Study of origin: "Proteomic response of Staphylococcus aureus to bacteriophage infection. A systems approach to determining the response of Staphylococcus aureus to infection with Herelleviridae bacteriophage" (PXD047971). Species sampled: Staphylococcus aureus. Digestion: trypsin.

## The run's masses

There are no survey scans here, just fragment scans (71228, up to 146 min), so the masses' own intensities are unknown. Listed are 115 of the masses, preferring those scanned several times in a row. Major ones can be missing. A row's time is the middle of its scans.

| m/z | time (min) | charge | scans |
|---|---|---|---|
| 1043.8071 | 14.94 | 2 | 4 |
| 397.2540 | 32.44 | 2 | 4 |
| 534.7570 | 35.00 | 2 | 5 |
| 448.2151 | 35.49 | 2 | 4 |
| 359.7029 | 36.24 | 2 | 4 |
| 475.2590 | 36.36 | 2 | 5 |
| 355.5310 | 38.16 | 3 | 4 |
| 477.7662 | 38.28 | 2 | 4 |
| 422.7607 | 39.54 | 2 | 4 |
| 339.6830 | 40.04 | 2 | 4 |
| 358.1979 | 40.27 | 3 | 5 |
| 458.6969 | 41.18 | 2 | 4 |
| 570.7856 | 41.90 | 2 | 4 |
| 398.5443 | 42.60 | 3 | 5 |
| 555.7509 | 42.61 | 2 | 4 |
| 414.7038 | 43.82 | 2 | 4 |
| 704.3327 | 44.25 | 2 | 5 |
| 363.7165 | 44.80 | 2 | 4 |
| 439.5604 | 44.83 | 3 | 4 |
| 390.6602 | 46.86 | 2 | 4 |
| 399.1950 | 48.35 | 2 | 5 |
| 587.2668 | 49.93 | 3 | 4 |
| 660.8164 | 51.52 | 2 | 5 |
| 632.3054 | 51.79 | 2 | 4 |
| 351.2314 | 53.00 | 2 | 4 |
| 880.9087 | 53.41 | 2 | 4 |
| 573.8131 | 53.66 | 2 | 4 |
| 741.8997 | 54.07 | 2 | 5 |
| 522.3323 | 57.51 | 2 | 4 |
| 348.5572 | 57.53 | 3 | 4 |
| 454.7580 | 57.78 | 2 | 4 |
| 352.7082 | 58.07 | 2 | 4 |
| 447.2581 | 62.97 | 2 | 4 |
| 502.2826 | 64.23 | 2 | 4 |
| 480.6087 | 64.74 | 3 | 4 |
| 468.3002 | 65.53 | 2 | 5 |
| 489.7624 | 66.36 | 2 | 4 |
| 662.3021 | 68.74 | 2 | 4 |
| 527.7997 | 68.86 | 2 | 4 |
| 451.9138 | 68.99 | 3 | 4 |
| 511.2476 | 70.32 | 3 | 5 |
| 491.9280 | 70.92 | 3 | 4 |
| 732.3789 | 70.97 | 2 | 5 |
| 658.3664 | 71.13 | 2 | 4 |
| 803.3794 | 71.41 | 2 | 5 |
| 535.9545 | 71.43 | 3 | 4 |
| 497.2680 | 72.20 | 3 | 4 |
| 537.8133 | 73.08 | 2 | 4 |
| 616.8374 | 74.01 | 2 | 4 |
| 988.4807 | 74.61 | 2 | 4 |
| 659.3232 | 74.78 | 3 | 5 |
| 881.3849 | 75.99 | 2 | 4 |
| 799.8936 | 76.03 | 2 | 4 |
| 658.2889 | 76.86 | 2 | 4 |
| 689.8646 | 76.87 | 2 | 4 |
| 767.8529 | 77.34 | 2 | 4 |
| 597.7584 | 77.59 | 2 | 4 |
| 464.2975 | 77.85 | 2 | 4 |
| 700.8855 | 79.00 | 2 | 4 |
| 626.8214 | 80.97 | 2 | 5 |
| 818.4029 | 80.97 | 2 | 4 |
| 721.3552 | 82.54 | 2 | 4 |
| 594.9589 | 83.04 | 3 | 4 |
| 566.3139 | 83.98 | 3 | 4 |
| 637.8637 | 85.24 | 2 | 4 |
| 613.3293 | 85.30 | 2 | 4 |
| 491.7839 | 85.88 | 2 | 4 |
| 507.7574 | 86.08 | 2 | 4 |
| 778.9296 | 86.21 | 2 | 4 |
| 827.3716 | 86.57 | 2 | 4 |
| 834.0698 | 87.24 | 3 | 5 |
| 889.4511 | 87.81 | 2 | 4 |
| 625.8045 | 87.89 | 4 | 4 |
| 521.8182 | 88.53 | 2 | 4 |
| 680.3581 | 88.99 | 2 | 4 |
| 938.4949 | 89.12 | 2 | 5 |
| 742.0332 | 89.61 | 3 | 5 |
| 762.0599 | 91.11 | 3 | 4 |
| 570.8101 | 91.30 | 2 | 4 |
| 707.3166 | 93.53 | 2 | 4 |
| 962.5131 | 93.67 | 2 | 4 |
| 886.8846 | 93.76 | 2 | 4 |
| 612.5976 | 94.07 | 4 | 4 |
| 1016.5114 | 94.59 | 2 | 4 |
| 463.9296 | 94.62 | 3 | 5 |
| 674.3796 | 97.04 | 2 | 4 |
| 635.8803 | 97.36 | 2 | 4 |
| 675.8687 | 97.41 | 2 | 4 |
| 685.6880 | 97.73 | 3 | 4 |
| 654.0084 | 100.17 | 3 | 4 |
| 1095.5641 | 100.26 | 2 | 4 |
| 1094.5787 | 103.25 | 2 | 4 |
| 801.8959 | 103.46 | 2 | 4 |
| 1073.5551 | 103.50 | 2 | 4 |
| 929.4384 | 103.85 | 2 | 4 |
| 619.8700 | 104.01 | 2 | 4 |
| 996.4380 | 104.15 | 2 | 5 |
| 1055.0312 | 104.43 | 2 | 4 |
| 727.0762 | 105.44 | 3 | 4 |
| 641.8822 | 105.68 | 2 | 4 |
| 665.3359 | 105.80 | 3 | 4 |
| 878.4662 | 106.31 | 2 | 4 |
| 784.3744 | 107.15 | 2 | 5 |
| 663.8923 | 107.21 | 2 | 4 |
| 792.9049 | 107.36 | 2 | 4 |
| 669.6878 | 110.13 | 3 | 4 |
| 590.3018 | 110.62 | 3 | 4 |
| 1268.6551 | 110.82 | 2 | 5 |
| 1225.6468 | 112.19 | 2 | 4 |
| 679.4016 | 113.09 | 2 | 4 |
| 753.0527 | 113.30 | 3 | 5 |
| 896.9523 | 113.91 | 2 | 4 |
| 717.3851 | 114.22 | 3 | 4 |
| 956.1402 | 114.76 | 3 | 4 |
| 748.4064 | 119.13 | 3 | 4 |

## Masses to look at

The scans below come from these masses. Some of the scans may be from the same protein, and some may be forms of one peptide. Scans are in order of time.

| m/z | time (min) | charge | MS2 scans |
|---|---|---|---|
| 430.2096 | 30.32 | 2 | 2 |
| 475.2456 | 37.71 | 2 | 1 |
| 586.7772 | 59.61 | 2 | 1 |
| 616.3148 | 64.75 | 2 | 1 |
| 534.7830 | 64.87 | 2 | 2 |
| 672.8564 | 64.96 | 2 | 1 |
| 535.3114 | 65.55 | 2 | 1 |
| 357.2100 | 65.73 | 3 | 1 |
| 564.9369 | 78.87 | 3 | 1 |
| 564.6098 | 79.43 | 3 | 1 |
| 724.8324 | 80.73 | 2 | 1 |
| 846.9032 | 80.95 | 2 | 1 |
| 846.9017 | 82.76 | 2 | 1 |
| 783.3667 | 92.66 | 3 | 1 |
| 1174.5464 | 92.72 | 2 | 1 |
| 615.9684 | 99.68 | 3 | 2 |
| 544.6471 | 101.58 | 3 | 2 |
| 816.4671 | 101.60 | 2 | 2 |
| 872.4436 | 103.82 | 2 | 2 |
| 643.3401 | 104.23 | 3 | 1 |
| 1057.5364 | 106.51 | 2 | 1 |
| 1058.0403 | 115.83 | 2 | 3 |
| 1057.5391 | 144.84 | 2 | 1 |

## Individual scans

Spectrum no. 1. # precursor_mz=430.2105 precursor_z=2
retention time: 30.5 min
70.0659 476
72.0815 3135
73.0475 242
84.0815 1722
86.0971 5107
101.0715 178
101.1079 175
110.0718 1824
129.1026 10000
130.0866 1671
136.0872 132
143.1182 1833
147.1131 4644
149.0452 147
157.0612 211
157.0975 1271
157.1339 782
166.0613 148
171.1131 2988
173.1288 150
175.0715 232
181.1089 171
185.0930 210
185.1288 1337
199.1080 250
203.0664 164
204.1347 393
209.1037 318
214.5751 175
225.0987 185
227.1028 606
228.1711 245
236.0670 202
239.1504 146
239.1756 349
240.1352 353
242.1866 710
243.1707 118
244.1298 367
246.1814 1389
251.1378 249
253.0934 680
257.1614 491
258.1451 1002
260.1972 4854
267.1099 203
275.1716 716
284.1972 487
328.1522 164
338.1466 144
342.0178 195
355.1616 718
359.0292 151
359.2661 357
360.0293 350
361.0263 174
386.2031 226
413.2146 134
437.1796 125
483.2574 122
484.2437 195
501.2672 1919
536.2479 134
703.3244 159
Suggested sequence: GVSDPEQK
Chance of being right: 99%
Ion assignments:
| m/z | ion |
|---|---|
| 147.1131 | y1 |
| 275.1716 | y2 |
| 501.2672 | y4 |
| 251.1378 | y4 2+ |
| 703.3244 | y6 |
| 157.0975 | b2 |
| 244.1298 | b3 |
| 130.0866 | y1-NH3 |
| 257.1614 | y2-H2O |
| 258.1451 | y2-NH3 |
| 386.2031 | y3-H2O |
| 483.2574 | y4-H2O |
| 484.2437 | y4-NH3 |
| 129.1026 | a2 |
| 175.0715 | SD-CO internal |
| 199.1080 | PE-CO internal |
| 203.0664 | SD internal |
| 227.1028 | PE internal |
| 355.1616 | PEQ internal |
| 70.0659 | imm P |
| 72.0815 | imm V |
| 84.0815 | imm K-NH3 |
| 101.0715 | imm Q |
| 101.1079 | imm K |

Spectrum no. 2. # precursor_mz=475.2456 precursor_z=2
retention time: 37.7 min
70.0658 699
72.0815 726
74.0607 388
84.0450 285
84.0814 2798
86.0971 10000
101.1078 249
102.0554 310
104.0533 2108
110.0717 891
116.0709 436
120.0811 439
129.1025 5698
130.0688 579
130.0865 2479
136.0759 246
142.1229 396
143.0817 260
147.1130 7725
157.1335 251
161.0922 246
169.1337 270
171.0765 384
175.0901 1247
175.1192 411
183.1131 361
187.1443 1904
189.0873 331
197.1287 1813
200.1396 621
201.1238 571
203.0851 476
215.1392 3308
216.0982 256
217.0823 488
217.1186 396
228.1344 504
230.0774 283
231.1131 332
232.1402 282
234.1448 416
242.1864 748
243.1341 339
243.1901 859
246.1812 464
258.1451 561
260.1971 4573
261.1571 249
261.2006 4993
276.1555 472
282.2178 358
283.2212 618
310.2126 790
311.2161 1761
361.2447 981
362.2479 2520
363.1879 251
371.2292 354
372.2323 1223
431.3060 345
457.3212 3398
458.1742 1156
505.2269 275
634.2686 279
Suggested sequence: unknown

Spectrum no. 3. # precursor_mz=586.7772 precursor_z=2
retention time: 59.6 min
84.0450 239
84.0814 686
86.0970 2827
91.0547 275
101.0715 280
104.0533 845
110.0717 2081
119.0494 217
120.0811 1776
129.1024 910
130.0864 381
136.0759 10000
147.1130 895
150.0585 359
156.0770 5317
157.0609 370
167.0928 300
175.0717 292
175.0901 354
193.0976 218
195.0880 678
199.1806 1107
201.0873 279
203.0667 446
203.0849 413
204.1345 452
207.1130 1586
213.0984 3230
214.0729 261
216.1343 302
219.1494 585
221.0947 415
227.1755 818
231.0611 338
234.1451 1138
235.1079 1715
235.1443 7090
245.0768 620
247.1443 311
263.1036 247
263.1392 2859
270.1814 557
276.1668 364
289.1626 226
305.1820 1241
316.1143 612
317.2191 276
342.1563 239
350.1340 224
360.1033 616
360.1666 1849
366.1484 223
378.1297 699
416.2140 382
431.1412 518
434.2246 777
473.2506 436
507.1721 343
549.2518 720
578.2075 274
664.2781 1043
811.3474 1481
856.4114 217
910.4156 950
Suggested sequence: VYVFDDEASK
Chance of being right: 99%
Ion assignments:
| m/z | ion |
|---|---|
| 147.1130 | y1 |
| 234.1451 | y2 |
| 305.1820 | y3 |
| 434.2246 | y4 |
| 549.2518 | y5 |
| 664.2781 | y6 |
| 811.3474 | y7 |
| 910.4156 | y8 |
| 263.1392 | b2 |
| 129.1024 | y1-H2O |
| 130.0864 | y1-NH3 |
| 216.1343 | y2-H2O |
| 416.2140 | y4-H2O |
| 235.1443 | a2 |
| 201.0873 | EA internal |
| 203.0667 | DD-CO internal |
| 219.1494 | VF-CO internal |
| 231.0611 | DD internal |
| 235.1079 | FD-CO internal |
| 245.0768 | DE internal |
| 247.1443 | VF internal |
| 263.1036 | FD internal |
| 316.1143 | DEA internal |
| 360.1033 | DDE internal |
| 378.1297 | FDD internal |
| 431.1412 | DDEA internal |
| 507.1721 | FDDE internal |
| 84.0450 | imm E-H2O |
| 84.0814 | imm K-NH3 |
| 120.0811 | imm F |
| 136.0759 | imm Y |

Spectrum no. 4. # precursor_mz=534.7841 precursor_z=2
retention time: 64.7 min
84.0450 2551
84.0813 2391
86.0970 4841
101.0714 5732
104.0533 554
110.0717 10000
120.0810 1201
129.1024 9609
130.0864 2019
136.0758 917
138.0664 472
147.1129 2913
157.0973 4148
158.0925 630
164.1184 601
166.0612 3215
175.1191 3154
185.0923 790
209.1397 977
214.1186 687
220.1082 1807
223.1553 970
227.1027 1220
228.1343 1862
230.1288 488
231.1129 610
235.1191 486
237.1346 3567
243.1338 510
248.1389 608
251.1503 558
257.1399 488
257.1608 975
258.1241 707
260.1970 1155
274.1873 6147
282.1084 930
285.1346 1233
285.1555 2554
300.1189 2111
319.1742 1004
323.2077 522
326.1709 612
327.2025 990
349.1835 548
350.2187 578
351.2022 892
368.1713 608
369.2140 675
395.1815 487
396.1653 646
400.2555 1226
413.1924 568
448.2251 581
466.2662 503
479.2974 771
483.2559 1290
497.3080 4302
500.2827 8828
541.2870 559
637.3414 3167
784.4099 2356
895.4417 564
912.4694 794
Suggested sequence: GVQFHPEVR
Chance of being right: 99%
Ion assignments:
| m/z | ion |
|---|---|
| 175.1191 | y1 |
| 274.1873 | y2 |
| 500.2827 | y4 |
| 637.3414 | y5 |
| 319.1742 | y5 2+ |
| 784.4099 | y6 |
| 912.4694 | y7 |
| 157.0973 | b2 |
| 285.1555 | b3 |
| 158.0925 | y1-NH3 |
| 483.2559 | y4-NH3 |
| 895.4417 | y7-NH3 |
| 448.2251 | y7-NH3 2+ |
| 129.1024 | a2 |
| 257.1608 | a3 |
| 227.1027 | PE internal |
| 228.1343 | VQ internal |
| 235.1191 | HP internal |
| 257.1399 | FH-CO internal |
| 285.1346 | FH internal |
| 326.1709 | PEV internal |
| 413.1924 | QFH internal |
| 84.0450 | imm E-H2O |
| 101.0714 | imm Q |
| 110.0717 | imm H |
| 120.0810 | imm F |

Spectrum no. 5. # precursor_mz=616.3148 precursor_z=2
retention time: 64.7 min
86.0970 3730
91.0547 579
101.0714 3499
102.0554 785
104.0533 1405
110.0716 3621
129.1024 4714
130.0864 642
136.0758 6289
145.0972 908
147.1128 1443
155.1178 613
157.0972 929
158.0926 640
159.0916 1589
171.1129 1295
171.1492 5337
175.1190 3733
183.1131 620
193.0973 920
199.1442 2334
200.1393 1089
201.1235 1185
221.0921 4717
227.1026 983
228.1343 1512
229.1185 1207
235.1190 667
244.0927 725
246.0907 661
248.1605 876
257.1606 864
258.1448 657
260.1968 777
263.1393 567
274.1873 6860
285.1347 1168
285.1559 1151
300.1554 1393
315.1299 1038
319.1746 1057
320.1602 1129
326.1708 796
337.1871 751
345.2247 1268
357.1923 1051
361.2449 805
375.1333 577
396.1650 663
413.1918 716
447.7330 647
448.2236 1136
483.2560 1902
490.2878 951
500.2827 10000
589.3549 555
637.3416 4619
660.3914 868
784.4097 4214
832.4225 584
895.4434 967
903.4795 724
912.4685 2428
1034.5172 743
Against scan 4, this peptide measures about 163.06 Da heavier. Shared peaks include that scan's y1, y2, y4, y5, y5 2+, y6 and y7. Moved by the same mass: scan 4's b2 to 320.1602 (b3 here), b3 to 448.2236 (b4 here).
Suggested sequence: YGVQFHPEVR
Chance of being right: 99%
Ion assignments:
| m/z | ion |
|---|---|
| 175.1190 | y1 |
| 274.1873 | y2 |
| 500.2827 | y4 |
| 637.3416 | y5 |
| 319.1746 | y5 2+ |
| 784.4097 | y6 |
| 912.4685 | y7 |
| 221.0921 | b2 |
| 320.1602 | b3 |
| 448.2236 | b4 |
| 158.0926 | y1-NH3 |
| 257.1606 | y2-NH3 |
| 483.2560 | y4-NH3 |
| 895.4434 | y7-NH3 |
| 447.7330 | y7-H2O 2+ |
| 193.0973 | a2 |
| 129.1024 | GV-CO internal |
| 157.0972 | GV internal |
| 200.1393 | VQ-CO internal |
| 201.1235 | EV-CO internal |
| 227.1026 | PE internal |
| 228.1343 | VQ internal |
| 229.1185 | EV internal |
| 235.1190 | HP internal |
| 285.1347 | FH internal |
| 285.1559 | GVQ internal |
| 326.1708 | PEV internal |
| 413.1918 | QFH internal |
| 101.0714 | imm Q |
| 102.0554 | imm E |
| 110.0716 | imm H |
| 136.0758 | imm Y |

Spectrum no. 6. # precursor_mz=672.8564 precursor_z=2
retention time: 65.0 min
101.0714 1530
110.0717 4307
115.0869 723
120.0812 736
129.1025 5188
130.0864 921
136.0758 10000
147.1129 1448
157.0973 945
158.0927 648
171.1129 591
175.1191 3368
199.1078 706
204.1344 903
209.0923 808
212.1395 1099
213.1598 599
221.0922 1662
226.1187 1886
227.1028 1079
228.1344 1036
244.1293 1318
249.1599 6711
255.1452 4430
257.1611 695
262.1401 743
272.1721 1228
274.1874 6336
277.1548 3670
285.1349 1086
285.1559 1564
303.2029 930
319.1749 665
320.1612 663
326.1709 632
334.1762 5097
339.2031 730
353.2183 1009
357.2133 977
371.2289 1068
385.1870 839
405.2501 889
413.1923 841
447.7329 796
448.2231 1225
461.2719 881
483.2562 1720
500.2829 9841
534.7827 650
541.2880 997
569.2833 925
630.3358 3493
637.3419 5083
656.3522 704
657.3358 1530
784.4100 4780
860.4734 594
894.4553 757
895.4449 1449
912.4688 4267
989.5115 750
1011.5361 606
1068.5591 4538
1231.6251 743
Against scan 5, the neutral mass is about 113.08 Da heavier. The peaks in common include that scan's y1, y2, y4, y5, y5 2+, y6 and y7. Shifted by that mass: scan 5's b2 to 334.1762 (b3 here).
Suggested sequence: IYGVQFHPEVR
Chance of being right: 99%
Ion assignments:
| m/z | ion |
|---|---|
| 175.1191 | y1 |
| 274.1874 | y2 |
| 500.2829 | y4 |
| 637.3419 | y5 |
| 319.1749 | y5 2+ |
| 784.4100 | y6 |
| 912.4688 | y7 |
| 1011.5361 | y8 |
| 1068.5591 | y9 |
| 534.7827 | y9 2+ |
| 1231.6251 | y10 |
| 277.1548 | b2 |
| 334.1762 | b3 |
| 158.0927 | y1-NH3 |
| 257.1611 | y2-NH3 |
| 483.2562 | y4-NH3 |
| 894.4553 | y7-H2O |
| 895.4449 | y7-NH3 |
| 447.7329 | y7-H2O 2+ |
| 448.2231 | y7-NH3 2+ |
| 249.1599 | a2 |
| 129.1025 | GV-CO internal |
| 157.0973 | GV internal |
| 199.1078 | PE-CO internal |
| 209.0923 | PE-H2O internal |
| 221.0922 | YG internal |
| 227.1028 | PE internal |
| 228.1344 | VQ internal |
| 285.1349 | FH internal |
| 285.1559 | GVQ internal |
| 320.1612 | YGV internal |
| 326.1709 | PEV internal |
| 413.1923 | QFH internal |
| 101.0714 | imm Q |
| 110.0717 | imm H |
| 120.0812 | imm F |
| 136.0758 | imm Y |

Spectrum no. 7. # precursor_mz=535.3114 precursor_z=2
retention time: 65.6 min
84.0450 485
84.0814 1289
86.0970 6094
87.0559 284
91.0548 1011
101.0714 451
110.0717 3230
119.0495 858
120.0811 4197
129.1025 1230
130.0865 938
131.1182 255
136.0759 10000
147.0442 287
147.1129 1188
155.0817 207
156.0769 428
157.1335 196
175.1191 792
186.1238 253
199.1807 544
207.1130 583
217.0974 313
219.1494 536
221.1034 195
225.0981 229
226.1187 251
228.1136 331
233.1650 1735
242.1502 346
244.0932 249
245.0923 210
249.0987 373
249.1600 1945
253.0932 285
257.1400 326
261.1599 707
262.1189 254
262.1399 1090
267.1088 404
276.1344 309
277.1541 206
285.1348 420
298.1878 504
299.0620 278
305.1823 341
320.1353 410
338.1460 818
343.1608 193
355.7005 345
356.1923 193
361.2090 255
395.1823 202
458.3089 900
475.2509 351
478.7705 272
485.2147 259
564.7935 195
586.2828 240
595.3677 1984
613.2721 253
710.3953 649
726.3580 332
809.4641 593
Suggested sequence: IFVDHGLLR
Chance of being right: 99%
Ion assignments:
| m/z | ion |
|---|---|
| 175.1191 | y1 |
| 458.3089 | y4 |
| 595.3677 | y5 |
| 298.1878 | y5 2+ |
| 710.3953 | y6 |
| 355.7005 | y6 2+ |
| 809.4641 | y7 |
| 478.7705 | y8 2+ |
| 261.1599 | b2 |
| 475.2509 | b4 |
| 233.1650 | a2 |
| 225.0981 | DH-CO internal |
| 253.0932 | DH internal |
| 86.0970 | imm L/I |
| 110.0717 | imm H |
| 120.0811 | imm F |

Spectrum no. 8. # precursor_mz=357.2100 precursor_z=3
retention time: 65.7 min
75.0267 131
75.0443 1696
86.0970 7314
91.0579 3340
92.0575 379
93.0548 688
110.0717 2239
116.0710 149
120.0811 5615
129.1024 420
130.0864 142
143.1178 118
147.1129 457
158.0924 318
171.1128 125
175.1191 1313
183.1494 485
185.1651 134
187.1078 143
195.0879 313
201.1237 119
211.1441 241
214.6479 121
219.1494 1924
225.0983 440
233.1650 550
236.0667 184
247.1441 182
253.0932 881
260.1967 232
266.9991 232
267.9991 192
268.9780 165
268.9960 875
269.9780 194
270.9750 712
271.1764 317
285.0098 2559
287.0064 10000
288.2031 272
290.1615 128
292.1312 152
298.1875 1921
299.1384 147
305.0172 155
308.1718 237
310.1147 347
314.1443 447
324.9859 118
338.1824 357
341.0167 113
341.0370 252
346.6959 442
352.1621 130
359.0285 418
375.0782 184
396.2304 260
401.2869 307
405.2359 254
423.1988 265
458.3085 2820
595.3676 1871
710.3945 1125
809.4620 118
The same neutral mass as scan 7, in a different charge state and at about the same time. Recurring here: that scan's y1, y4, y5, y5 2+, y6 and y7.
Suggested sequence: IFVDHGLLR
Chance of being right: 99%
Ion assignments:
| m/z | ion |
|---|---|
| 175.1191 | y1 |
| 288.2031 | y2 |
| 401.2869 | y3 |
| 458.3085 | y4 |
| 595.3676 | y5 |
| 298.1875 | y5 2+ |
| 710.3945 | y6 |
| 809.4620 | y7 |
| 405.2359 | y7 2+ |
| 158.0924 | y1-NH3 |
| 271.1764 | y2-NH3 |
| 346.6959 | y6-H2O 2+ |
| 396.2304 | y7-H2O 2+ |
| 233.1650 | a2 |
| 143.1178 | GL-CO internal |
| 171.1128 | GL internal |
| 195.0879 | HG internal |
| 219.1494 | FV-CO internal |
| 225.0983 | DH-CO internal |
| 247.1441 | FV internal |
| 253.0932 | DH internal |
| 308.1718 | HGL internal |
| 310.1147 | DHG internal |
| 352.1621 | VDH internal |
| 423.1988 | DHGL internal |
| 86.0970 | imm L/I |
| 110.0717 | imm H |
| 120.0811 | imm F |

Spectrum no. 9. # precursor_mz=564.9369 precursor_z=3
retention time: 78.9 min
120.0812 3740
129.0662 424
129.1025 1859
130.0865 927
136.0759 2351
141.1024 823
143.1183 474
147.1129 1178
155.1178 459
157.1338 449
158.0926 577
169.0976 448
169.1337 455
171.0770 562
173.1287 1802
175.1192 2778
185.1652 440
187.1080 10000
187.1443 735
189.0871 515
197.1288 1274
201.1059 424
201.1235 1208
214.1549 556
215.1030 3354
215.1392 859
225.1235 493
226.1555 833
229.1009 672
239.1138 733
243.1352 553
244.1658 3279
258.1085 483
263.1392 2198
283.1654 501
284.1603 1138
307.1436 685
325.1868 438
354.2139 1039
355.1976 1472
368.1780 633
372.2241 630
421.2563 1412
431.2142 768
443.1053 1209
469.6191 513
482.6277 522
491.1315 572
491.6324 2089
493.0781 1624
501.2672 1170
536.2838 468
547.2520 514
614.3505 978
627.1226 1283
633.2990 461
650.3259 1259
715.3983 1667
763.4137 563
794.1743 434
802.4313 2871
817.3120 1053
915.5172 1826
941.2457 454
Suggested sequence: HTEYGNDLLNN[+0.9840]FVR
Chance of being right: 95%
Ion assignments:
| m/z | ion |
|---|---|
| 175.1192 | y1 |
| 421.2563 | y3 |
| 536.2838 | y4 |
| 650.3259 | y5 |
| 763.4137 | y6 |
| 239.1138 | b2 |
| 817.3120 | b7 |
| 158.0926 | y1-NH3 |
| 633.2990 | y5-NH3 |
| 120.0812 | imm F |
| 136.0759 | imm Y |

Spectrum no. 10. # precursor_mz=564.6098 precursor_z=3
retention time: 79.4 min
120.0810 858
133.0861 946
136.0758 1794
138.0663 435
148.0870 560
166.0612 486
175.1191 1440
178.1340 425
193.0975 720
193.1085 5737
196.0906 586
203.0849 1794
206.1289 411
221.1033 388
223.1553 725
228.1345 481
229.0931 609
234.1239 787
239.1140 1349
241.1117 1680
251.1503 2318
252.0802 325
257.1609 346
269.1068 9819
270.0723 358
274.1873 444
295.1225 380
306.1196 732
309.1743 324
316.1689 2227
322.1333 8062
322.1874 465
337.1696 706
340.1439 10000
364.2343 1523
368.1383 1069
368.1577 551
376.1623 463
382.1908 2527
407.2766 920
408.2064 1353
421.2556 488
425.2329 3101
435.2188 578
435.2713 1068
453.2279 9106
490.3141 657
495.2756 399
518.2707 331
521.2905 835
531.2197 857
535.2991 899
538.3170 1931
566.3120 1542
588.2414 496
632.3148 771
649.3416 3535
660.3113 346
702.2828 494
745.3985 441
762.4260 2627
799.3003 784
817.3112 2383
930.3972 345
Compared with scan 9, the neutral mass is about 0.98 Da lighter. Shared peaks include scan 9's b2, b7, y1 and y3. Shifted by that mass: scan 9's y4 to 535.2991, y5 to 649.3416, y6 to 762.4260.
Suggested sequence: HTEYGNDLLNNFVR
Chance of being right: 99%
Ion assignments:
| m/z | ion |
|---|---|
| 175.1191 | y1 |
| 274.1873 | y2 |
| 421.2556 | y3 |
| 535.2991 | y4 |
| 649.3416 | y5 |
| 762.4260 | y6 |
| 239.1140 | b2 |
| 368.1577 | b3 |
| 531.2197 | b4 |
| 588.2414 | b5 |
| 702.2828 | b6 |
| 817.3112 | b7 |
| 930.3972 | b8 |
| 257.1609 | y2-NH3 |
| 518.2707 | y4-NH3 |
| 632.3148 | y5-NH3 |
| 745.3985 | y6-NH3 |
| 221.1033 | b2-H2O |
| 799.3003 | b7-H2O |
| 376.1623 | NNF internal |
| 120.0810 | imm F |
| 136.0758 | imm Y |

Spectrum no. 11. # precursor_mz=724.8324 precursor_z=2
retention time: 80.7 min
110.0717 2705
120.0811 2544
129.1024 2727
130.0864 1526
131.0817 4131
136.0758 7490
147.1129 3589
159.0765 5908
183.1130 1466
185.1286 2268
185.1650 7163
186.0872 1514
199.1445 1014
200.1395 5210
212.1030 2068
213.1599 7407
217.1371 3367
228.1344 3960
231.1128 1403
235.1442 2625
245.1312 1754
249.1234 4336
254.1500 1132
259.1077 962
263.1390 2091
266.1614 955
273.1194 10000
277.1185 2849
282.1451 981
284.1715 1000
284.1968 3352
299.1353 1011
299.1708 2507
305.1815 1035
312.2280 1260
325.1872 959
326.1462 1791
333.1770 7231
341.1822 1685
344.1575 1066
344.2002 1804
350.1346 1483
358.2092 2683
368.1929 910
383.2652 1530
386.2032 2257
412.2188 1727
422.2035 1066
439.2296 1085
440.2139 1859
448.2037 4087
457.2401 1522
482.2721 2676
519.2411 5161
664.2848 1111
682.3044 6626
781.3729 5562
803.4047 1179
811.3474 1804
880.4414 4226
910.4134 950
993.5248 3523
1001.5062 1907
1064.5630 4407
Compared with scan 3, the neutral mass is about 276.11 Da heavier. Shared peaks include that scan's y1, y3, y6, y7 and y8.
Suggested sequence: EFVYVFDDEASK
Chance of being right: 85%
Ion assignments:
| m/z | ion |
|---|---|
| 147.1129 | y1 |
| 305.1815 | y3 |
| 664.2848 | y6 |
| 811.3474 | y7 |
| 910.4134 | y8 |
| 277.1185 | b2 |
| 129.1024 | y1-H2O |
| 130.0864 | y1-NH3 |
| 259.1077 | b2-H2O |
| 249.1234 | a2 |
| 120.0811 | imm F |
| 136.0758 | imm Y |

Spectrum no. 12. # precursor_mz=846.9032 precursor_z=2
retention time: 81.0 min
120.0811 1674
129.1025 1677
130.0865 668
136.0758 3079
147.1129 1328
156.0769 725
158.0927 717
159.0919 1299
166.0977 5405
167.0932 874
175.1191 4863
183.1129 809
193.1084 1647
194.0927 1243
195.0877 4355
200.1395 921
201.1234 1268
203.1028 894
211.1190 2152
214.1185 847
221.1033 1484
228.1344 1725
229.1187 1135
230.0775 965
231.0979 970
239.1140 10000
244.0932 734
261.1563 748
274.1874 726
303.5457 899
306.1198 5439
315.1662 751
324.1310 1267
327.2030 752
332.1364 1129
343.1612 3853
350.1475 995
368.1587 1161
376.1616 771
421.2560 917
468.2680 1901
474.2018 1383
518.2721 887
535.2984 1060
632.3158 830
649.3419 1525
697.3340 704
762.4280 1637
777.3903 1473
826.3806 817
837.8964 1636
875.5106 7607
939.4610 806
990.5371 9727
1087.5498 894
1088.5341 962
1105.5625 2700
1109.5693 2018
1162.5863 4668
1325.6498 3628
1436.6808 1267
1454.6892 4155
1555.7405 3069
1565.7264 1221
The same neutral mass as scan 9, in a different charge state, but 2 min later. A modification may sit on another residue here, which would move the fragments between the two sites. Shared peaks include scan 9's b2, y1 and y3.
Suggested sequence: HTEYGN[+0.9840]DLLNNFVR
Chance of being right: 99%
Ion assignments:
| m/z | ion |
|---|---|
| 175.1191 | y1 |
| 274.1874 | y2 |
| 421.2560 | y3 |
| 535.2984 | y4 |
| 649.3419 | y5 |
| 762.4280 | y6 |
| 875.5106 | y7 |
| 990.5371 | y8 |
| 1105.5625 | y9 |
| 1162.5863 | y10 |
| 1325.6498 | y11 |
| 1454.6892 | y12 |
| 1555.7405 | y13 |
| 239.1140 | b2 |
| 368.1587 | b3 |
| 158.0927 | y1-NH3 |
| 518.2721 | y4-NH3 |
| 632.3158 | y5-NH3 |
| 1087.5498 | y9-H2O |
| 1088.5341 | y9-NH3 |
| 1436.6808 | y12-H2O |
| 221.1033 | b2-H2O |
| 350.1475 | b3-H2O |
| 211.1190 | a2 |
| 837.8964 | p-H2O 2+ |
| 200.1395 | LN-CO internal |
| 201.1234 | DL-CO internal |
| 203.1028 | TE-CO internal |
| 228.1344 | LN internal |
| 229.1187 | DL internal |
| 231.0979 | TE internal |
| 376.1616 | NNF internal |
| 120.0811 | imm F |
| 136.0758 | imm Y |

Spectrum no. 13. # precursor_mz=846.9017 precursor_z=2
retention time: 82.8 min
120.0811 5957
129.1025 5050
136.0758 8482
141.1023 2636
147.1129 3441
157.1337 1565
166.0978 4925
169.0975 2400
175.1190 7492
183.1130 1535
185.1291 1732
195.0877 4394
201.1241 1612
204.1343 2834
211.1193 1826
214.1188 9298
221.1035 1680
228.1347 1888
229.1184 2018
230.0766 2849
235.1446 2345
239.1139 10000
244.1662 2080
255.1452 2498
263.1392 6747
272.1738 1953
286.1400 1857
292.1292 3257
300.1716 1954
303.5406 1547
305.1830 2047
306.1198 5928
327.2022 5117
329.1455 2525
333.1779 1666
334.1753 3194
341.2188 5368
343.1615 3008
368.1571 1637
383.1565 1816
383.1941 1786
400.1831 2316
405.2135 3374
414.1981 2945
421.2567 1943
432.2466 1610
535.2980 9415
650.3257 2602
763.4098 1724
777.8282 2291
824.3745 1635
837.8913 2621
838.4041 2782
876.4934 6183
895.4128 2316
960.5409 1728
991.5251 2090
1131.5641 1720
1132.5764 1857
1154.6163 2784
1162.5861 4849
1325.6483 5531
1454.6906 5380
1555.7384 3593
The same neutral mass as scan 9, at another charge, but 4 min later. A modification may sit on another residue here, which would move the fragments between the two sites. Recurring here: scan 9's b2, y1, y3, y5 and y6.
Suggested sequence: HTEYGNDLLN[+0.9840]NFVR
Chance of being right: 95%
Ion assignments:
| m/z | ion |
|---|---|
| 175.1190 | y1 |
| 421.2567 | y3 |
| 535.2980 | y4 |
| 650.3257 | y5 |
| 763.4098 | y6 |
| 876.4934 | y7 |
| 991.5251 | y8 |
| 1162.5861 | y10 |
| 1325.6483 | y11 |
| 1454.6906 | y12 |
| 1555.7384 | y13 |
| 239.1139 | b2 |
| 368.1571 | b3 |
| 221.1035 | b2-H2O |
| 211.1193 | a2 |
| 837.8913 | p-H2O 2+ |
| 343.1615 | NDL internal |
| 400.1831 | GNDL internal |
| 120.0811 | imm F |
| 136.0758 | imm Y |

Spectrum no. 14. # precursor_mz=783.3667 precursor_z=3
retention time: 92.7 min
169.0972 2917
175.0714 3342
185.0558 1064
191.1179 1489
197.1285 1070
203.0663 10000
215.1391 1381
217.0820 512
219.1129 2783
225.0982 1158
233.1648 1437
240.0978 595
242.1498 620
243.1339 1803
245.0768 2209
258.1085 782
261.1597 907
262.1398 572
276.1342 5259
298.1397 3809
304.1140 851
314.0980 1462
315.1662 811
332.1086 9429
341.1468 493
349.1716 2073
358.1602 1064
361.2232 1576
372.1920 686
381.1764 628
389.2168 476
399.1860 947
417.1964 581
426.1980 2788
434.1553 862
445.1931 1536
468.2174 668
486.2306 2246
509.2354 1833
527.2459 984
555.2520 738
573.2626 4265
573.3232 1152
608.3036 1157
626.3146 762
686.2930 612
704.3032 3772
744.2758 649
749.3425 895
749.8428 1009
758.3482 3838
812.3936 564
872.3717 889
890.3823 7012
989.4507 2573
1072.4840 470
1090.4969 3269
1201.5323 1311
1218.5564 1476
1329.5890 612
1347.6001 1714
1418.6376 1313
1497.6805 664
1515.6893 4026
Suggested sequence: SDELFAGLPAEQTVWMSHSDK
Chance of being right: 99%
Ion assignments:
| m/z | ion |
|---|---|
| 262.1398 | y2 |
| 349.1716 | y3 |
| 486.2306 | y4 |
| 573.2626 | y5 |
| 704.3032 | y6 |
| 890.3823 | y7 |
| 989.4507 | y8 |
| 1090.4969 | y9 |
| 1218.5564 | y10 |
| 1347.6001 | y11 |
| 1418.6376 | y12 |
| 1515.6893 | y13 |
| 758.3482 | y13 2+ |
| 203.0663 | b2 |
| 332.1086 | b3 |
| 445.1931 | b4 |
| 468.2174 | y4-H2O |
| 555.2520 | y5-H2O |
| 686.2930 | y6-H2O |
| 872.3717 | y7-H2O |
| 1072.4840 | y9-H2O |
| 1201.5323 | y10-NH3 |
| 1329.5890 | y11-H2O |
| 1497.6805 | y13-H2O |
| 749.3425 | y13-H2O 2+ |
| 185.0558 | b2-H2O |
| 314.0980 | b3-H2O |
| 175.0714 | a2 |
| 304.1140 | a3 |
| 417.1964 | a4 |
| 169.0972 | PA internal |
| 191.1179 | FA-CO internal |
| 215.1391 | EL-CO internal |
| 217.0820 | DE-CO internal |
| 219.1129 | FA internal |
| 225.0982 | SH internal |
| 233.1648 | LF-CO internal |
| 240.0978 | EQ-H2O internal |
| 242.1498 | AGL internal |
| 243.1339 | EL internal |
| 245.0768 | DE internal |
| 258.1085 | EQ internal |
| 261.1597 | LF internal |
| 276.1342 | FAG internal |
| 298.1397 | PAE internal |
| 358.1602 | DEL internal |
| 389.2168 | LFAG internal |
| 426.1980 | PAEQ internal |
| 527.2459 | PAEQT internal |
| 626.3146 | PAEQTV internal |
| 749.8428 | y13-H2O 2+ isotope |

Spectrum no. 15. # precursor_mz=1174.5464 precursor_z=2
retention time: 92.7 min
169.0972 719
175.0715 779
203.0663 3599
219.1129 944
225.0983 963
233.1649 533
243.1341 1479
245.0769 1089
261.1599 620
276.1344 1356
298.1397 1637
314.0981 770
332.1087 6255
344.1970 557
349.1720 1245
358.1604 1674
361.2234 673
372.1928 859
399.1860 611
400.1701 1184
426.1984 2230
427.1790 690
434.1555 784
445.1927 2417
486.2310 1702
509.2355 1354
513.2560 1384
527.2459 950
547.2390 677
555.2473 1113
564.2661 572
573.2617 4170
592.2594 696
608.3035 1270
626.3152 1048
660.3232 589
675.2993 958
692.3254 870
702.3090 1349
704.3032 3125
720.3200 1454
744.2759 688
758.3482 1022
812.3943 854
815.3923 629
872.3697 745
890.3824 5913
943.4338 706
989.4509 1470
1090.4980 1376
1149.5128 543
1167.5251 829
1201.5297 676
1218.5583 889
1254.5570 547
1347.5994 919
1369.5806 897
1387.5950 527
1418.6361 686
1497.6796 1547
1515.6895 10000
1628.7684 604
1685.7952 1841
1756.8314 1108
The same neutral mass as scan 14, at another charge and at about the same time. Shared peaks include that scan's y7, y8, y9, y10, y11, y12, y13 and y13 2+.
Suggested sequence: SDELFAGLPAEQTVWMSHSDK
Chance of being right: 99%
Ion assignments:
| m/z | ion |
|---|---|
| 349.1720 | y3 |
| 486.2310 | y4 |
| 573.2617 | y5 |
| 704.3032 | y6 |
| 890.3824 | y7 |
| 989.4509 | y8 |
| 1090.4980 | y9 |
| 1218.5583 | y10 |
| 1347.5994 | y11 |
| 1418.6361 | y12 |
| 1515.6895 | y13 |
| 758.3482 | y13 2+ |
| 1628.7684 | y14 |
| 1685.7952 | y15 |
| 1756.8314 | y16 |
| 203.0663 | b2 |
| 332.1087 | b3 |
| 445.1927 | b4 |
| 592.2594 | b5 |
| 720.3200 | b7 |
| 555.2473 | y5-H2O |
| 872.3697 | y7-H2O |
| 1201.5297 | y10-NH3 |
| 1497.6796 | y13-H2O |
| 314.0981 | b3-H2O |
| 427.1790 | b4-H2O |
| 702.3090 | b7-H2O |
| 815.3923 | b8-H2O |
| 175.0715 | a2 |
| 564.2661 | a5 |
| 692.3254 | a7 |
| 169.0972 | PA internal |
| 219.1129 | FA internal |
| 225.0983 | SH internal |
| 233.1649 | LF-CO internal |
| 243.1341 | EL internal |
| 245.0769 | DE internal |
| 261.1599 | LF internal |
| 276.1344 | FAG internal |
| 298.1397 | PAE internal |
| 358.1604 | DEL internal |
| 426.1984 | PAEQ internal |
| 527.2459 | PAEQT internal |
| 626.3152 | PAEQTV internal |

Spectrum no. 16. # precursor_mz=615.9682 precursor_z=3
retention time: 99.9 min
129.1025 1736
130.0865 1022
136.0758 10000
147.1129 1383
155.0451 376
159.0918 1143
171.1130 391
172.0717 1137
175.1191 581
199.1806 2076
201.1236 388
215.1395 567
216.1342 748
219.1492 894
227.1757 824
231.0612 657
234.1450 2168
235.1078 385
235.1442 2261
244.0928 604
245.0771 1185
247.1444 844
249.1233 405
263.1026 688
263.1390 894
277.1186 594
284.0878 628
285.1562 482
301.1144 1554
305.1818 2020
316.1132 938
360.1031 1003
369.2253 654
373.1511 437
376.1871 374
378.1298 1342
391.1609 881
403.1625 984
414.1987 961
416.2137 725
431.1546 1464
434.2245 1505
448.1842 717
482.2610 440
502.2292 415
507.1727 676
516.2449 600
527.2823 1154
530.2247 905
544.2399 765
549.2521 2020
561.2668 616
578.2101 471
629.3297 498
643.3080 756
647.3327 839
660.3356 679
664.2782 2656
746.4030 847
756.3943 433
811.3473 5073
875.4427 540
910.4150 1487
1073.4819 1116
Relative to scan 11, this peptide measures about 397.23 Da heavier. Shared peaks include scan 11's y1, y3, y6, y7 and y8.
Suggested sequence: IIGNEFVYVFDDEASK
Chance of being right: 99%
Ion assignments:
| m/z | ion |
|---|---|
| 147.1129 | y1 |
| 234.1450 | y2 |
| 305.1818 | y3 |
| 434.2245 | y4 |
| 549.2521 | y5 |
| 664.2782 | y6 |
| 811.3473 | y7 |
| 910.4150 | y8 |
| 1073.4819 | y9 |
| 227.1757 | b2 |
| 527.2823 | b5 |
| 129.1025 | y1-H2O |
| 130.0865 | y1-NH3 |
| 216.1342 | y2-H2O |
| 416.2137 | y4-H2O |
| 756.3943 | b7-NH3 |
| 199.1806 | a2 |
| 171.1130 | IG internal |
| 172.0717 | GN internal |
| 219.1492 | FV-CO internal |
| 231.0612 | DD internal |
| 235.1078 | FD-CO internal |
| 235.1442 | VY-CO internal |
| 244.0928 | NE internal |
| 245.0771 | DE internal |
| 247.1444 | FV internal |
| 249.1233 | EF-CO internal |
| 263.1026 | FD internal |
| 263.1390 | VY internal |
| 277.1186 | EF internal |
| 285.1562 | IGN internal |
| 301.1144 | GNE internal |
| 316.1132 | DEA internal |
| 360.1031 | DDE internal |
| 373.1511 | NEF-H2O internal |
| 376.1871 | EFV internal |
| 378.1298 | FDD internal |
| 391.1609 | NEF internal |
| 414.1987 | IGNE internal |
| 448.1842 | GNEF internal |
| 507.1727 | FDDE internal |
| 136.0758 | imm Y |

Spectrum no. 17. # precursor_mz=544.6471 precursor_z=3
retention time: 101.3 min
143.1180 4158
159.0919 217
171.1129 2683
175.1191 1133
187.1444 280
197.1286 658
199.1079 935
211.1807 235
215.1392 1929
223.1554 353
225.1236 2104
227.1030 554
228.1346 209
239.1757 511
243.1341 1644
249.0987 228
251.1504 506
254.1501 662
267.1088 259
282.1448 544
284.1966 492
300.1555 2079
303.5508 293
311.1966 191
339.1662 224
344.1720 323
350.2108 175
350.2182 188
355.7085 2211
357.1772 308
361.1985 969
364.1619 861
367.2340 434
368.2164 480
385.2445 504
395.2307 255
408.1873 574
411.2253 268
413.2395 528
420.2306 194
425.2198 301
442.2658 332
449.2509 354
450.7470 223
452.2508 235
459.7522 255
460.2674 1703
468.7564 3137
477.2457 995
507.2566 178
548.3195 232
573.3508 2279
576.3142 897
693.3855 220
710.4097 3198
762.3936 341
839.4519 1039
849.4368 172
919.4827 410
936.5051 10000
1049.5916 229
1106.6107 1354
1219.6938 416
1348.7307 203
Suggested sequence: LGIELGIPEHLVWR
Chance of being right: 99%
Ion assignments:
| m/z | ion |
|---|---|
| 175.1191 | y1 |
| 361.1985 | y2 |
| 460.2674 | y3 |
| 573.3508 | y4 |
| 710.4097 | y5 |
| 355.7085 | y5 2+ |
| 839.4519 | y6 |
| 420.2306 | y6 2+ |
| 936.5051 | y7 |
| 468.7564 | y7 2+ |
| 1049.5916 | y8 |
| 1106.6107 | y9 |
| 1219.6938 | y10 |
| 1348.7307 | y11 |
| 171.1129 | b2 |
| 284.1966 | b3 |
| 413.2395 | b4 |
| 344.1720 | y2-NH3 |
| 693.3855 | y5-NH3 |
| 411.2253 | y6-H2O 2+ |
| 919.4827 | y7-NH3 |
| 459.7522 | y7-H2O 2+ |
| 395.2307 | b4-H2O |
| 143.1180 | a2 |
| 385.2445 | a4 |
| 199.1079 | PE-CO internal |
| 215.1392 | IE-CO internal |
| 223.1554 | HL-CO internal |
| 225.1236 | IE-H2O internal |
| 227.1030 | PE internal |
| 243.1341 | IE internal |
| 249.0987 | EH-H2O internal |
| 251.1504 | HL internal |
| 267.1088 | EH internal |
| 282.1448 | GIE-H2O internal |
| 300.1555 | GIE internal |
| 350.2182 | HLV internal |
| 364.1619 | PEH internal |
| 477.2457 | IPEH internal |
| 576.3142 | PEHLV internal |
| 762.3936 | PEHLVW internal |
| 159.0919 | imm W |

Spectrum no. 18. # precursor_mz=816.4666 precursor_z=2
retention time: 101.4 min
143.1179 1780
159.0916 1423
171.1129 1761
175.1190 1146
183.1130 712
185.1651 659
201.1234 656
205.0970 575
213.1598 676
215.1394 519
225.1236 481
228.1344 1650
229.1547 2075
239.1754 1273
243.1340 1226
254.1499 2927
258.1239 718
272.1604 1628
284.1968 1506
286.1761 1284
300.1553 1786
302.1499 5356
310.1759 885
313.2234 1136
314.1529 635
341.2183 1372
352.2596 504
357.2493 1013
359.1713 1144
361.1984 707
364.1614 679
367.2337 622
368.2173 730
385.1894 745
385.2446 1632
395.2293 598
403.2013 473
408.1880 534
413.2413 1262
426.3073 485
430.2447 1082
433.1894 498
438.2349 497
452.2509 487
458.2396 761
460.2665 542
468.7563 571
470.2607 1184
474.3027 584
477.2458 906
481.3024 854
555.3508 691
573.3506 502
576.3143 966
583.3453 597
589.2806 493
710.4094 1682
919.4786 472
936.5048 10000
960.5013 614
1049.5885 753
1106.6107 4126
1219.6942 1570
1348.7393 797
The same neutral mass as scan 17, in a different charge state and at about the same time. Recurring here: scan 17's y4, y5, y7, y7 2+, y8, y9, y10 and y11.
Suggested sequence: LGIELGIPEHLVWR
Chance of being right: 99%
Ion assignments:
| m/z | ion |
|---|---|
| 175.1190 | y1 |
| 361.1984 | y2 |
| 460.2665 | y3 |
| 573.3506 | y4 |
| 710.4094 | y5 |
| 936.5048 | y7 |
| 468.7563 | y7 2+ |
| 1049.5885 | y8 |
| 1106.6107 | y9 |
| 1219.6942 | y10 |
| 1348.7393 | y11 |
| 171.1129 | b2 |
| 284.1968 | b3 |
| 413.2413 | b4 |
| 583.3453 | b6 |
| 919.4786 | y7-NH3 |
| 395.2293 | b4-H2O |
| 143.1179 | a2 |
| 385.2446 | a4 |
| 555.3508 | a6 |
| 185.1651 | LV-CO internal |
| 213.1598 | LV internal |
| 215.1394 | IE-CO internal |
| 225.1236 | IE-H2O internal |
| 243.1340 | IE internal |
| 300.1553 | GIE internal |
| 364.1614 | PEH internal |
| 477.2458 | IPEH internal |
| 576.3143 | PEHLV internal |
| 159.0916 | imm W |

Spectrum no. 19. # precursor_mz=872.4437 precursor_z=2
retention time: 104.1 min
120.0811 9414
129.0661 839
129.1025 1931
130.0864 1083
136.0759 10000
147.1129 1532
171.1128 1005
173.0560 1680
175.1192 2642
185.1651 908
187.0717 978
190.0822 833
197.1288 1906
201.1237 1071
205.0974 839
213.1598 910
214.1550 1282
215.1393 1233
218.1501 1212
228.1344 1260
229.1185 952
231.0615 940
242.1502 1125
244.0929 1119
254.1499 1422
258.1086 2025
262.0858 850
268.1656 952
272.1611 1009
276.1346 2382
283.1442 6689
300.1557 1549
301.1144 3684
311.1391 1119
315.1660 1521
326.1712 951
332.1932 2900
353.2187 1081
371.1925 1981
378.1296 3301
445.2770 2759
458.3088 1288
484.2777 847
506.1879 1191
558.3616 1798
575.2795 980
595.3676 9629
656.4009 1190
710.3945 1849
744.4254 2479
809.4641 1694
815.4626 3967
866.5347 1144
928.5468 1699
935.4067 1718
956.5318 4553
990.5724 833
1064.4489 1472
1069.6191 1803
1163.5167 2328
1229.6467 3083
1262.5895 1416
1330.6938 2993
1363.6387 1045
Compared with scan 7, this peptide measures about 674.26 Da heavier. Recurring here: scan 7's y1, y4, y5, y6 and y7.
Suggested sequence: GDQLTC[+57.0215]IFVDHGLLR
Chance of being right: 99%
Ion assignments:
| m/z | ion |
|---|---|
| 175.1192 | y1 |
| 458.3088 | y4 |
| 595.3676 | y5 |
| 710.3945 | y6 |
| 809.4641 | y7 |
| 956.5318 | y8 |
| 1069.6191 | y9 |
| 1229.6467 | y10 |
| 1330.6938 | y11 |
| 173.0560 | b2 |
| 301.1144 | b3 |
| 120.0811 | imm F |

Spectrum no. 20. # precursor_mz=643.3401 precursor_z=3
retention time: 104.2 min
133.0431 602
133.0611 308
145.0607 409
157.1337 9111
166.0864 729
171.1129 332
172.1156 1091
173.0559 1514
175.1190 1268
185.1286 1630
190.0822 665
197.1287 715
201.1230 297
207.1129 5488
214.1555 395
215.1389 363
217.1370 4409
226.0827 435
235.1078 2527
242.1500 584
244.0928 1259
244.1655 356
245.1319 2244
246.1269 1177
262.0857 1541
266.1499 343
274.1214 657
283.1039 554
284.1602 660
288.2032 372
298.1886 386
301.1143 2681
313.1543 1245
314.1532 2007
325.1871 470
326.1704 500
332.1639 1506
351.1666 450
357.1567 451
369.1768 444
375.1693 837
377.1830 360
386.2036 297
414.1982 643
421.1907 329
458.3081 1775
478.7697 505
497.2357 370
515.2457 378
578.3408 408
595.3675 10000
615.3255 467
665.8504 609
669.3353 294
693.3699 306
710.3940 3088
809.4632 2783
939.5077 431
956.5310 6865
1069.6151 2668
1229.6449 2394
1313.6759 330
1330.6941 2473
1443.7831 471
Relative to scan 19, this peptide measures about 184.13 Da heavier. Recurring here: that scan's y4, y5, y6, y7, y8, y9, y10 and y11.
Suggested sequence: AIGDQLTC[+57.0215]IFVDHGLLR
Chance of being right: 99%
Ion assignments:
| m/z | ion |
|---|---|
| 175.1190 | y1 |
| 288.2032 | y2 |
| 458.3081 | y4 |
| 595.3675 | y5 |
| 298.1886 | y5 2+ |
| 710.3940 | y6 |
| 809.4632 | y7 |
| 956.5310 | y8 |
| 478.7697 | y8 2+ |
| 1069.6151 | y9 |
| 1229.6449 | y10 |
| 615.3255 | y10 2+ |
| 1330.6941 | y11 |
| 665.8504 | y11 2+ |
| 1443.7831 | y12 |
| 185.1286 | b2 |
| 242.1500 | b3 |
| 578.3408 | y5-NH3 |
| 693.3699 | y6-NH3 |
| 939.5077 | y8-NH3 |
| 1313.6759 | y11-NH3 |
| 157.1337 | a2 |
| 214.1555 | a3 |
| 145.0607 | GD-CO internal |
| 171.1129 | IG internal |
| 173.0559 | GD internal |
| 197.1287 | LT-H2O internal |
| 215.1389 | LT internal |
| 244.0928 | DQ internal |
| 246.1269 | C[+57.0215]I-CO internal |
| 262.0857 | TC[+57.0215] internal |
| 274.1214 | C[+57.0215]I internal |
| 301.1143 | GDQ internal |
| 357.1567 | LTC[+57.0215]-H2O internal |
| 375.1693 | LTC[+57.0215] internal |
| 414.1982 | IGDQ internal |
| 421.1907 | C[+57.0215]IF internal |
| 133.0431 | imm C(cam) |

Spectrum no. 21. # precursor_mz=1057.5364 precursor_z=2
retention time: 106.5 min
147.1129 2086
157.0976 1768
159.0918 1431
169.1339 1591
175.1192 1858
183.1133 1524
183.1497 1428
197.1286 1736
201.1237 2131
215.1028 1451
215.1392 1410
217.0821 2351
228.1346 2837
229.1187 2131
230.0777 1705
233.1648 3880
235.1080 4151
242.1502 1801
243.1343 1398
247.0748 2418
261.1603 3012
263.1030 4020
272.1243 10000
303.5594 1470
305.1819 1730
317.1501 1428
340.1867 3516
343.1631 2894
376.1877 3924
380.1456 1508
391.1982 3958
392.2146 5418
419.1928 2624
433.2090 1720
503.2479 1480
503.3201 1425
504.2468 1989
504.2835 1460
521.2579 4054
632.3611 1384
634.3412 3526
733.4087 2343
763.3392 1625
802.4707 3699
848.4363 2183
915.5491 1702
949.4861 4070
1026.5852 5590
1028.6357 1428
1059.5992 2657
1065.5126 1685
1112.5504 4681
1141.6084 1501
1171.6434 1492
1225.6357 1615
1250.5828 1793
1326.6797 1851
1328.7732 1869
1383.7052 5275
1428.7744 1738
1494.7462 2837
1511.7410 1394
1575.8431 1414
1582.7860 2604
Suggested sequence: GVDFLAQGTLYTDVIESGTK
Chance of being right: 99%
Ion assignments:
| m/z | ion |
|---|---|
| 147.1129 | y1 |
| 305.1819 | y3 |
| 392.2146 | y4 |
| 521.2579 | y5 |
| 634.3412 | y6 |
| 733.4087 | y7 |
| 848.4363 | y8 |
| 949.4861 | y9 |
| 1112.5504 | y10 |
| 1225.6357 | y11 |
| 1326.6797 | y12 |
| 1383.7052 | y13 |
| 1582.7860 | y15 |
| 157.0976 | b2 |
| 272.1243 | b3 |
| 419.1928 | b4 |
| 503.2479 | y5-H2O |
| 1494.7462 | y14-NH3 |
| 391.1982 | a4 |
| 376.1877 | DFL internal |
| 380.1456 | YTD internal |

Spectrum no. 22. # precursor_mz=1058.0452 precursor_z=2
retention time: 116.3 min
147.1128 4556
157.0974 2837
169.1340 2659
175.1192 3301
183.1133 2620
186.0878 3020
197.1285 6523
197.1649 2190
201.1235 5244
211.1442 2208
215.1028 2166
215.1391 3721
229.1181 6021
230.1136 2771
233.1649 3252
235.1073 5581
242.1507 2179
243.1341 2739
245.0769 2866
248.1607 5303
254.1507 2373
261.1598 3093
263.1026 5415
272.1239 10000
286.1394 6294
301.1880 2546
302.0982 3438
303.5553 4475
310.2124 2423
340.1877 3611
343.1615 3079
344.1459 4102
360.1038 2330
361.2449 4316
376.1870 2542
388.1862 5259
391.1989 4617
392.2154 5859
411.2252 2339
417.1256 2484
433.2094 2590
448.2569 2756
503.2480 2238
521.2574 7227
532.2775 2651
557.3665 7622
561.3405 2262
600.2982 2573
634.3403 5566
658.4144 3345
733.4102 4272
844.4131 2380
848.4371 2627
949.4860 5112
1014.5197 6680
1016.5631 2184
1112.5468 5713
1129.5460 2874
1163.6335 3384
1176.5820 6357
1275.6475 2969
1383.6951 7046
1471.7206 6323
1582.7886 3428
Suggested sequence: GVDFLAQGTLYTDVIESGTK as its M+1 isotope
Chance of being right: 65%
Alternative assignments: GVN[+0.9840]FLAQGTLYTDVIESGTK as its M+1 isotope (25%)
Ion assignments under the best match:
| m/z | ion |
|---|---|
| 147.1128 | y1 |
| 248.1607 | y2 |
| 392.2154 | y4 |
| 521.2574 | y5 |
| 634.3403 | y6 |
| 733.4102 | y7 |
| 848.4371 | y8 |
| 949.4860 | y9 |
| 1112.5468 | y10 |
| 1383.6951 | y13 |
| 1582.7886 | y15 |
| 157.0974 | b2 |
| 272.1239 | b3 |
| 532.2775 | b5 |
| 503.2480 | y5-H2O |
| 376.1870 | DFL internal |

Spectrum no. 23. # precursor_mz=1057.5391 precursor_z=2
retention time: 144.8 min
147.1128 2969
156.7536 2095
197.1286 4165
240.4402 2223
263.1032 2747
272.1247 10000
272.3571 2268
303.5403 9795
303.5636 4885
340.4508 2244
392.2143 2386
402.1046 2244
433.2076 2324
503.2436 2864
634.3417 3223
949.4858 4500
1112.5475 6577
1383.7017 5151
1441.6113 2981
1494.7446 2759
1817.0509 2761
Same precursor as scan 21, but 38 min later. Shared peaks include that scan's b3, y1, y4, y6, y9, y10 and y13.
Suggested sequence: GVDFLAQGTLYTDVIESGTK
Chance of being right: 90%
Ion assignments:
| m/z | ion |
|---|---|
| 147.1128 | y1 |
| 392.2143 | y4 |
| 634.3417 | y6 |
| 949.4858 | y9 |
| 1112.5475 | y10 |
| 1383.7017 | y13 |
| 272.1247 | b3 |
| 503.2436 | y5-H2O |
| 1494.7446 | y14-NH3 |
| 263.1032 | DF internal |

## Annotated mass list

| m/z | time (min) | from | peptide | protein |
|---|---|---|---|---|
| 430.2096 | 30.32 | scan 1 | GVSDPEQK | guaA |
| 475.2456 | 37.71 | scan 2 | no label | - |
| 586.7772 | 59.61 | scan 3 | VYVFDDEASK | guaA |
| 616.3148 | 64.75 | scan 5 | YGVQFHPEVR | guaA |
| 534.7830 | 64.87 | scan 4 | GVQFHPEVR | guaA |
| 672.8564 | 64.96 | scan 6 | IYGVQFHPEVR | guaA |
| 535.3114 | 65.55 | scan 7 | IFVDHGLLR | guaA |
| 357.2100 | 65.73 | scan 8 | IFVDHGLLR | guaA |
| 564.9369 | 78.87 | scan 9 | HTEYGNDLLNN[+0.9840]FVR | guaA |
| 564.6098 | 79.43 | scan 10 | HTEYGNDLLNNFVR | guaA |
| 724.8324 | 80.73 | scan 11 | EFVYVFDDEASK | guaA |
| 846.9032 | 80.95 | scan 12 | HTEYGN[+0.9840]DLLNNFVR | guaA |
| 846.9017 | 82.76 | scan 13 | HTEYGNDLLN[+0.9840]NFVR | guaA |
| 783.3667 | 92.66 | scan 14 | SDELFAGLPAEQTVWMSHSDK | guaA |
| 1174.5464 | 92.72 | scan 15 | SDELFAGLPAEQTVWMSHSDK | guaA |
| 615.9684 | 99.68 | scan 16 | IIGNEFVYVFDDEASK | guaA |
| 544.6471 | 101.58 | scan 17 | LGIELGIPEHLVWR | guaA |
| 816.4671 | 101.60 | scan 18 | LGIELGIPEHLVWR | guaA |
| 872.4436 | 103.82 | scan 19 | GDQLTC[+57.0215]IFVDHGLLR | guaA |
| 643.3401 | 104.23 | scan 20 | AIGDQLTC[+57.0215]IFVDHGLLR | guaA |
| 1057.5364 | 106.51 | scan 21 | GVDFLAQGTLYTDVIESGTK | guaA |
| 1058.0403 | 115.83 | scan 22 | GVDFLAQGTLYTDVIESGTK as its M+1 isotope (uncertain) | guaA, if the peptide is right |
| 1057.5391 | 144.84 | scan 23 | GVDFLAQGTLYTDVIESGTK | guaA |

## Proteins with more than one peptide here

- Scans 1, 3, 4, 5, 6, 7, 8, 9, 10, 11, 12, 13, 14, 15, 16, 17, 18, 19, 20, 21 and 23: 14 peptides of GMP synthase [glutamine-hydrolyzing] (guaA, P64296). These scans cover residues 117-137, 166-190, 241-257, 291-298, 301-316, 319-338 and 375-388 of its 513 residues. Scan 22 may belong here too.